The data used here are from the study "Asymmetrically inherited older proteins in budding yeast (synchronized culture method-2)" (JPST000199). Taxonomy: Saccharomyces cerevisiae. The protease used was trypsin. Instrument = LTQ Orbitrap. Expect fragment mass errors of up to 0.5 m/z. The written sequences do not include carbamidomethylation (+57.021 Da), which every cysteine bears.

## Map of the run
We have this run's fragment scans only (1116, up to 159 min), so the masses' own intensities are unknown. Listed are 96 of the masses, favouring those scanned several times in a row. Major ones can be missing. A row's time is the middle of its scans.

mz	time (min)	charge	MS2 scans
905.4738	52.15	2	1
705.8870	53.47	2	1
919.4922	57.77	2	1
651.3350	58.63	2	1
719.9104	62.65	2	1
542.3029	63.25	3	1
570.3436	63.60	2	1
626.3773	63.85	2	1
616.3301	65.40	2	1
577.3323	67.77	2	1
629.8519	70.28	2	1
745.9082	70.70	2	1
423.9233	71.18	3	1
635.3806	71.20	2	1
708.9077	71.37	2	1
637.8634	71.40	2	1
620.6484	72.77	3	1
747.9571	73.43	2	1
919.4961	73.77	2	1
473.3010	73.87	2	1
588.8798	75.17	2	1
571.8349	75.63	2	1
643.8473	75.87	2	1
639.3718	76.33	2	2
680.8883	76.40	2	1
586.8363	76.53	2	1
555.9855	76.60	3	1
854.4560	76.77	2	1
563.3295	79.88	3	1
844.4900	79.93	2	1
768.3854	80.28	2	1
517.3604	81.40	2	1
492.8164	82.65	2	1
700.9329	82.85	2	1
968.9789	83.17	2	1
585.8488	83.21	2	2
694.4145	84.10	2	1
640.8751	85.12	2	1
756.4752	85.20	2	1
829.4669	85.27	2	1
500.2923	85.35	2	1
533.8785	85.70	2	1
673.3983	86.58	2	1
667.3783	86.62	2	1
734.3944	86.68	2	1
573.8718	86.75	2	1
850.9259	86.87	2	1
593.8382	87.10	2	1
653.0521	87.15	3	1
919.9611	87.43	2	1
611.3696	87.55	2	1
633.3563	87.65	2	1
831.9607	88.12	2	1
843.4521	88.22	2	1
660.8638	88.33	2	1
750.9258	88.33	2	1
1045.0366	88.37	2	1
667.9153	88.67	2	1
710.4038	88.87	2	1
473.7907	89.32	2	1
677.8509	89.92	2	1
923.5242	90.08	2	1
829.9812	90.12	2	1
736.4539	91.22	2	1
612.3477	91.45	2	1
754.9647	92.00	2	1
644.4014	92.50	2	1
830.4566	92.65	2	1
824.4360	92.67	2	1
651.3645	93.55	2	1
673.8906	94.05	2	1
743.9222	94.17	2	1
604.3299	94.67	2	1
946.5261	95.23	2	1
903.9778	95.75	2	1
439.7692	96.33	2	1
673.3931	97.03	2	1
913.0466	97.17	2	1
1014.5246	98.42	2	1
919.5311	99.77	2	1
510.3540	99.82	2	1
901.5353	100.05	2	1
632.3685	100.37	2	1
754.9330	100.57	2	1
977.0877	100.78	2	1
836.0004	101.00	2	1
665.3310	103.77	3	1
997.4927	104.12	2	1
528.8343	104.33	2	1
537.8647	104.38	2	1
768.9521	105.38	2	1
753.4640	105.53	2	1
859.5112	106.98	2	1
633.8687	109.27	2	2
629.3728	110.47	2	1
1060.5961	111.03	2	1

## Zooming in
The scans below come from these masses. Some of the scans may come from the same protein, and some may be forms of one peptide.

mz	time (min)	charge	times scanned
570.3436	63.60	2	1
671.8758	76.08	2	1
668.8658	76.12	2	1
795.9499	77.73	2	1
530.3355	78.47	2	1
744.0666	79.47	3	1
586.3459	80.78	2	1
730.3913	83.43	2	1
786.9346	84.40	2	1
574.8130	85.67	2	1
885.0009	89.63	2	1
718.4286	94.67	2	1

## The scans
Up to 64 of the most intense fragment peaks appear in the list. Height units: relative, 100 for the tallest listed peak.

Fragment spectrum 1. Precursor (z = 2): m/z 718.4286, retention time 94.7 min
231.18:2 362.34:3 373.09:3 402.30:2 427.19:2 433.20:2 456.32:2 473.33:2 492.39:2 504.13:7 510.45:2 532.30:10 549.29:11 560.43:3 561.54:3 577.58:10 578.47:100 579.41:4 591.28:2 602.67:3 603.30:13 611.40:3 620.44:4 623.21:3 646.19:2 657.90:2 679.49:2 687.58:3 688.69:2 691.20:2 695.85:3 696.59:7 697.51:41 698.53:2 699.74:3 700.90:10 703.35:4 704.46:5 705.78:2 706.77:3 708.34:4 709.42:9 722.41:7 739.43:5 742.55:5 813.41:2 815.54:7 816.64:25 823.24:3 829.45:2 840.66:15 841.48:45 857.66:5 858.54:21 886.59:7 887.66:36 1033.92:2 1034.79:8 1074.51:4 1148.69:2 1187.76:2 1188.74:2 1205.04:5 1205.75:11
Marked peaks: none made
ID: none found

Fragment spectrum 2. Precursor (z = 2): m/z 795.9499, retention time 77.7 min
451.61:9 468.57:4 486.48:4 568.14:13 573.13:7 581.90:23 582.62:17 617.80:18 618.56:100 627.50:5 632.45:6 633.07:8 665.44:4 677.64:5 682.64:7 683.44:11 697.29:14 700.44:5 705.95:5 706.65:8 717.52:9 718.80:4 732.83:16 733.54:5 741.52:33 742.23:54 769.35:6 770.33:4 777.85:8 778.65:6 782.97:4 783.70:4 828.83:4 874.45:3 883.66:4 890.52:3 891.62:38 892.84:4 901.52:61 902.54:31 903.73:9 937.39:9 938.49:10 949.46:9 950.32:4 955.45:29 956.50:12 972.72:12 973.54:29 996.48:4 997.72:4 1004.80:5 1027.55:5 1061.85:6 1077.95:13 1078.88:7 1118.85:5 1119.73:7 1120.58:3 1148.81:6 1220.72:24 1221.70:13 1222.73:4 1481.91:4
Marked peaks: y5 = 618.56, b8-NH3 = 683.44, y6 = 717.52, b9-H2O = 769.35, b10 = 874.45, y8 = 891.62, b11-H2O = 955.45, b11 = 973.54, y9 = 1004.80, y10 = 1061.85, y11 = 1148.81
ID: VTGANSGISSVPINLR[+6.0201] (90%)
Protein: Vacuolar protein sorting-associated protein 1 (VPS1, P21576)

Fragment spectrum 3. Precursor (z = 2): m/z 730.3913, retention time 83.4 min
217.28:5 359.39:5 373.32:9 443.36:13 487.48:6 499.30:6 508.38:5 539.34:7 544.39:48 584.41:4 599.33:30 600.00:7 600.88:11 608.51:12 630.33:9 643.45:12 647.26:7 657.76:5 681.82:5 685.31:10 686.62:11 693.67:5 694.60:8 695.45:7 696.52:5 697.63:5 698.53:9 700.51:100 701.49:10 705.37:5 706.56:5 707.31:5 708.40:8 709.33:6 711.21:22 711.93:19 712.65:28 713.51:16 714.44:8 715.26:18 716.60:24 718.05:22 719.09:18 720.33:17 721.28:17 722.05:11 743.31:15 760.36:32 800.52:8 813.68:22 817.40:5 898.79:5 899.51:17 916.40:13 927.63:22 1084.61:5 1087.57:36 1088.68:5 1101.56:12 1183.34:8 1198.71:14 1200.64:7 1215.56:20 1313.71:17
Marked peaks: a2 = 217.28, y3 = 359.39, b3 = 373.32, y4 = 487.48, y5 = 544.39, y11 2+ = 608.51, b5-NH3 = 630.33, y6 = 643.45, b5 = 647.26, y12 2+ = 681.82, y7 = 700.51, y7 M+1 = 701.49, precursor-H2O 2+ = 721.28, b6-NH3 = 743.31, b6 = 760.36, y8 = 813.68, b7 = 817.40, b8-NH3 = 899.51, b8 = 916.40, y9 = 927.63, b10-NH3 = 1084.61, y10 = 1087.57, y10 M+1 = 1088.68, b10 = 1101.56, y11-NH3 = 1198.71, b11 = 1200.64, y11 = 1215.56, b12 = 1313.71
ID: PFQCNIGVGQVIK (99%)
Protein: FK506-binding protein 1 (FPR1, P20081)

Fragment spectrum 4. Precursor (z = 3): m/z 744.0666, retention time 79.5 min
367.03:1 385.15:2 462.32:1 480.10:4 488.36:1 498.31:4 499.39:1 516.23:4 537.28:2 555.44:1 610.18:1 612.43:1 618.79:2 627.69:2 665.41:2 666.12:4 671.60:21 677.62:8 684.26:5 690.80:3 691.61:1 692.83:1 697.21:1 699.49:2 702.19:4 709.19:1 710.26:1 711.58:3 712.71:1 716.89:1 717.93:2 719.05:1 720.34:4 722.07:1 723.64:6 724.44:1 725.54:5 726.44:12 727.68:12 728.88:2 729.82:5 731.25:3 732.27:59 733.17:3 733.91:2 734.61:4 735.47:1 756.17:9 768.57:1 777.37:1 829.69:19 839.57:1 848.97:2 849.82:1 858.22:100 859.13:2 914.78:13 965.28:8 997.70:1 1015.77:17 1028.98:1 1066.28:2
Marked peaks: b5 = 516.23, b7 = 720.34, y15 2+ = 727.68, b15 2+ = 732.27, y16 2+ = 756.17, y17 2+ = 829.69, y18-H2O 2+ = 848.97, y18 2+ = 858.22, y19 2+ = 914.78, y20 2+ = 965.28, y21 2+ = 1015.77
ID: VTTTIGFGSLQQGTAGVHGSALK (99%)
Protein: Transketolase 2 (TKL2, P33315)

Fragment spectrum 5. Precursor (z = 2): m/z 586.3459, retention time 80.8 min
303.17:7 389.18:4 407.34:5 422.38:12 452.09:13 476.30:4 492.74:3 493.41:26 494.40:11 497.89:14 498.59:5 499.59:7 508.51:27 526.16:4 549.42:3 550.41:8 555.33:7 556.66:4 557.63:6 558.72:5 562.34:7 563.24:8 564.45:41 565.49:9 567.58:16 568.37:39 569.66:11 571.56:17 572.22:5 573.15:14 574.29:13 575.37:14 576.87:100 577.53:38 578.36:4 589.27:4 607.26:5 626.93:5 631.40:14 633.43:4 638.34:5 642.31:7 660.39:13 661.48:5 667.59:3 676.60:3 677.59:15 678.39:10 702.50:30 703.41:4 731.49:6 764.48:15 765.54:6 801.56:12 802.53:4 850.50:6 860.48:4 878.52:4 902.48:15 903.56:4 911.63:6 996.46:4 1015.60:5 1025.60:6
Marked peaks: y3 = 407.34, y8 2+ = 452.09, y4-H2O = 476.30, y4 = 494.40, y9 2+ = 508.51, precursor-H2O 2+ = 576.87, y5 = 631.40, b7-H2O = 660.39, b7-H2O M+1 = 661.48, y6 = 702.50, y6 M+1 = 703.41, y7 = 801.56, y7 M+1 = 802.53, b9-H2O = 860.48, b9 = 878.52, y8 = 902.48, y8 M+1 = 903.56, y9 = 1015.60, b10 = 1025.60
ID: GVLTVAHSIFK (99%)
Protein: Importin alpha re-exporter (CSE1, P33307)

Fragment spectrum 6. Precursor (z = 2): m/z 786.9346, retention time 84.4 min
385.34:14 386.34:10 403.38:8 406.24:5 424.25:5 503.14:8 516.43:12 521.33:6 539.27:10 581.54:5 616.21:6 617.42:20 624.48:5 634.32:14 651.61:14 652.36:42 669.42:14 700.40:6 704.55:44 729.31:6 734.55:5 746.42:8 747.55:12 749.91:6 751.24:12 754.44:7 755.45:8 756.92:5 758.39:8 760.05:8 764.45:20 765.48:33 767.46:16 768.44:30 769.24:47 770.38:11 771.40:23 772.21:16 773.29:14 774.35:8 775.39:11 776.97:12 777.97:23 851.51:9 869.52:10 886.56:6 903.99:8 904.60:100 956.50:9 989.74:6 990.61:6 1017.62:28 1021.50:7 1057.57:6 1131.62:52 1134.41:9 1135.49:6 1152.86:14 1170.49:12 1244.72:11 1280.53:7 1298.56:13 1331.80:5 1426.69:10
Marked peaks: y3-H2O = 385.34, y3 = 403.38, b5-H2O = 424.25, y4 = 516.43, b6-NH3 = 539.27, y5 = 617.42, b7-NH3 = 652.36, b7 = 669.42, y6 = 704.55, a8 = 754.44, y14 2+ = 758.39, b8-H2O = 764.45, b8-NH3 = 765.48, precursor-H2O 2+ = 777.97, b9-H2O = 851.51, b9 = 869.52, y8-H2O = 886.56, y8 = 904.60, b10 = 956.50, y9 = 1017.62, b11 = 1057.57, y10 = 1131.62, b12 = 1170.49, y11 = 1244.72, b13 = 1298.56, y12 = 1331.80, b14 = 1426.69
ID: GPSSLNILSSTIQQK (99%)
Protein: Transcription factor tau 131 kDa subunit (TFC4, P33339)

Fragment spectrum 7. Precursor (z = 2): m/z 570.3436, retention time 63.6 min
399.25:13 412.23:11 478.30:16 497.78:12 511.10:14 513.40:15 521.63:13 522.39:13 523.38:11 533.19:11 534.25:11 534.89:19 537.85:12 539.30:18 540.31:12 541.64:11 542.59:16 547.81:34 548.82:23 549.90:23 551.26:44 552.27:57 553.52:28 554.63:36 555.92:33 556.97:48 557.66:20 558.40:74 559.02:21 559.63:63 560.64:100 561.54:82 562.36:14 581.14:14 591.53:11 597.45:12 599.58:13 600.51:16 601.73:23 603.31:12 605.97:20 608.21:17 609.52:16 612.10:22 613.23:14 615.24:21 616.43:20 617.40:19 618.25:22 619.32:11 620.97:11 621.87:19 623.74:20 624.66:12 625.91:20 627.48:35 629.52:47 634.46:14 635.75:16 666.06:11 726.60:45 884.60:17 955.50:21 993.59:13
Marked peaks: y5 or b6 = 513.40, y6 = 627.48, y7 = 726.60, y9 = 884.60, y10 = 955.50, b11 = 993.59
ID: AIASAVNPVAVK (90%)
Protein: Elongation factor 3B (HEF3, P53978)

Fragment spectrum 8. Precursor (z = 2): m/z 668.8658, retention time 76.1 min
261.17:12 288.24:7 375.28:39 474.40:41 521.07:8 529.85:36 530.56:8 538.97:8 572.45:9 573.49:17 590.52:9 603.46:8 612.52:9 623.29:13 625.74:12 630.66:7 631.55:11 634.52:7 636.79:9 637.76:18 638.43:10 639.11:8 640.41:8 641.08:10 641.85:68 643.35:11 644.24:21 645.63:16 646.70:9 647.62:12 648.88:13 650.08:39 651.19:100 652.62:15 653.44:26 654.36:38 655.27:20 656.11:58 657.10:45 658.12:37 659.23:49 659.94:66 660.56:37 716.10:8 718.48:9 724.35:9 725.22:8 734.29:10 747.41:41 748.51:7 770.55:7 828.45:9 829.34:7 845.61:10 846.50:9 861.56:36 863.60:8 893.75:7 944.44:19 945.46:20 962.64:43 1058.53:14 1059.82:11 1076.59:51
Marked peaks: b2 = 261.17, y2 = 288.24, y3 or b3 = 375.28, y4 = 474.40, y10 2+ = 538.97, b5-H2O = 572.45, y5 = 573.49, y11 2+ = 612.52, precursor-H2O 2+ = 659.94, y7 = 747.41, y7 M+1 = 748.51, y8 = 861.56, b8 = 863.60, y9 = 962.64, y10 = 1076.59
ID: IFNTNSSVVSLR (99%)
Protein: Nucleoporin NUP133 (NUP133, P36161)

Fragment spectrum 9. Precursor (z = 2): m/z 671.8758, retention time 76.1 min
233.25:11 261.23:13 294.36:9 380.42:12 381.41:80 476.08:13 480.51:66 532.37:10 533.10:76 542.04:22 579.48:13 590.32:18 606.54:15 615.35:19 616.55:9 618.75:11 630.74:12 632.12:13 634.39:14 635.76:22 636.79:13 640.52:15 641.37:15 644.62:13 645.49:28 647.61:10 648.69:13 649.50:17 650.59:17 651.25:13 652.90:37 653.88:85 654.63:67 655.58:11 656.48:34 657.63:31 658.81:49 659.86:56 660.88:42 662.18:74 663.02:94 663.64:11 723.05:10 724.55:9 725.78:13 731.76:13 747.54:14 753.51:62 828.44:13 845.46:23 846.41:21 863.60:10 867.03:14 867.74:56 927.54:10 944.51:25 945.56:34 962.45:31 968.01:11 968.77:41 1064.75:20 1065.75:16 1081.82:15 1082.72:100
Relative to scan 8, the neutral mass is about 6.02 Da heavier. The peaks in common include scan 8's b2 and b8. Moved by the same mass: scan 8's y2 to 294.36, y4 to 480.51, y5 to 579.48, y7 to 753.51, y8 to 867.74.
Marked peaks: a2 = 233.25, b2 = 261.23, y2 = 294.36, y3 = 381.41, y4 = 480.51, y10 2+ = 542.04, y5 = 579.48, b5 = 590.32, y6-NH3 or a6 = 649.50, precursor-H2O 2+ = 663.02, b7-NH3 = 747.54, y7 = 753.51, b8-H2O = 845.46, b8 = 863.60, y8 = 867.74, b9 = 962.45, y9 = 968.77, y10-H2O = 1064.75, y10-H2O M+1 = 1065.75, y10 = 1082.72
ID: IFNTNSSVVSLR[+6.0201] (99%)
Protein: Nucleoporin NUP133 (NUP133, P36161)

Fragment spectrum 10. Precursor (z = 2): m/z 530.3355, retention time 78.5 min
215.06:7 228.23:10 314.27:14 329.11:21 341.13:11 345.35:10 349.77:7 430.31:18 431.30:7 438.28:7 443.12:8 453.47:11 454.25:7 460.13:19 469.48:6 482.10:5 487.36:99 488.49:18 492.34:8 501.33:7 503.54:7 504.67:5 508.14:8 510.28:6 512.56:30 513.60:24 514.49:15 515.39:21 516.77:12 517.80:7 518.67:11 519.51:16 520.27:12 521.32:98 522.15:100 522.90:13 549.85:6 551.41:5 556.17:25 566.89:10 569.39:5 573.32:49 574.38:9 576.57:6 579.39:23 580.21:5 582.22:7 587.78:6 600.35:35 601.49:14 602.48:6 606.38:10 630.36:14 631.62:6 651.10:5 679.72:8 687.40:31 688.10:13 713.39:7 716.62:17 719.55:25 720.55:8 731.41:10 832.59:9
Marked peaks: none made
ID: no confident match

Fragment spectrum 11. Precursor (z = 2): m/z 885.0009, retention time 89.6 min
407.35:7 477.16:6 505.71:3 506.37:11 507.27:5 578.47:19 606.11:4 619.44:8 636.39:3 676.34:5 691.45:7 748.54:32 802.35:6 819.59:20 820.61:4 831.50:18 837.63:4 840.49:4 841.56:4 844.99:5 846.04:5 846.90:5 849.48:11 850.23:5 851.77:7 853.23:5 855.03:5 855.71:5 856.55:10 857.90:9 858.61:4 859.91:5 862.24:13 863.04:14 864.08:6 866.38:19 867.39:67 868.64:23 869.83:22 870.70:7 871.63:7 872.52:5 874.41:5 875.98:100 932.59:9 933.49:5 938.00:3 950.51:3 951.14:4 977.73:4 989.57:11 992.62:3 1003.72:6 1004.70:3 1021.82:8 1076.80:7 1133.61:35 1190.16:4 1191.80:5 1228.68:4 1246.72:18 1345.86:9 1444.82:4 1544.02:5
Marked peaks: b4-NH3 = 407.35, y4 = 477.16, b5-NH3 = 506.37, b5-NH3 M+1 = 507.27, y5 = 578.47, b6-NH3 = 619.44, b6 = 636.39, y6 = 691.45, y7 = 748.54, y8 = 819.59, b9 = 837.63, precursor-H2O 2+ = 875.98, y9 = 932.59, y9 M+1 = 933.49, b10 = 950.51, y10 = 989.57, b11-H2O = 1003.72, b11 = 1021.82, y11 = 1076.80, y12 = 1133.61, b13 = 1191.80, y13-H2O = 1228.68, y13 = 1246.72, y14 = 1345.86, y15 = 1444.82, y16 = 1544.02
ID: QPVVVIGSGLAGLTTSNR (99%)
Protein: Fumarate reductase 2 (OSM1, P21375)

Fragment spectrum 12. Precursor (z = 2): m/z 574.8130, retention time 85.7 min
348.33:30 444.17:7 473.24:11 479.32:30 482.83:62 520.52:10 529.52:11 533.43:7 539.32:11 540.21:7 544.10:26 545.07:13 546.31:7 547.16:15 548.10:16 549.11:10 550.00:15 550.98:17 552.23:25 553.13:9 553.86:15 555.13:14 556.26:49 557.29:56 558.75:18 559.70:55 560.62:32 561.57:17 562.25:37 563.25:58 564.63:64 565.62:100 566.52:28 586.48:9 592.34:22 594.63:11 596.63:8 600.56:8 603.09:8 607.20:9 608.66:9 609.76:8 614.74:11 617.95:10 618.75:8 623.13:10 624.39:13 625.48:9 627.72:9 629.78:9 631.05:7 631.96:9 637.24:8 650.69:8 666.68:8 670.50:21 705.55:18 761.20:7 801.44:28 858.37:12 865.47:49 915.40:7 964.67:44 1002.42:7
Marked peaks: y4 = 348.33, b4 = 444.17, y5 = 479.32, y9 2+ = 482.83, b5-H2O or y10 2+ = 539.32, b5 = 557.29, precursor-H2O 2+ = 565.62, y6 = 592.34, b6 = 670.50, y7 = 705.55, b7 = 801.44, b8 = 858.37, y8 = 865.47, b9 = 915.40, y9 = 964.67, b10 = 1002.42
ID: AIVCLLMGGSK (99%)
Protein: Minichromosome maintenance protein 5 (MCM5, P29496)

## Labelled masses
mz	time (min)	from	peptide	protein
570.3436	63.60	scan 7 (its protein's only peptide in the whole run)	AIASAVNPVAVK	HEF3 (rests on one peptide)
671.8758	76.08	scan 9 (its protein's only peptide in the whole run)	IFNTNSSVVSLR[+6.0201]	NUP133 (rests on one peptide)
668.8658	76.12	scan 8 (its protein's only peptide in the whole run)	IFNTNSSVVSLR	NUP133 (rests on one peptide)
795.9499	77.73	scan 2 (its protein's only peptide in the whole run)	VTGANSGISSVPINLR[+6.0201]	VPS1 (rests on one peptide)
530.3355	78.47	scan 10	no label	-
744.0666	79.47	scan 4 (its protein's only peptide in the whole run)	VTTTIGFGSLQQGTAGVHGSALK	TKL2 (rests on one peptide)
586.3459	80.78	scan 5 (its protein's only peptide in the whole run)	GVLTVAHSIFK	CSE1 (rests on one peptide)
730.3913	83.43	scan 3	PFQCNIGVGQVIK	FPR1
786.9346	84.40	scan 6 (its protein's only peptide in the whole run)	GPSSLNILSSTIQQK	TFC4 (rests on one peptide)
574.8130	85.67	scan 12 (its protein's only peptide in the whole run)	AIVCLLMGGSK	MCM5 (rests on one peptide)
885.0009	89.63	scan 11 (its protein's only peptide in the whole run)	QPVVVIGSGLAGLTTSNR	OSM1 (rests on one peptide)
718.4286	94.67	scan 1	no label	-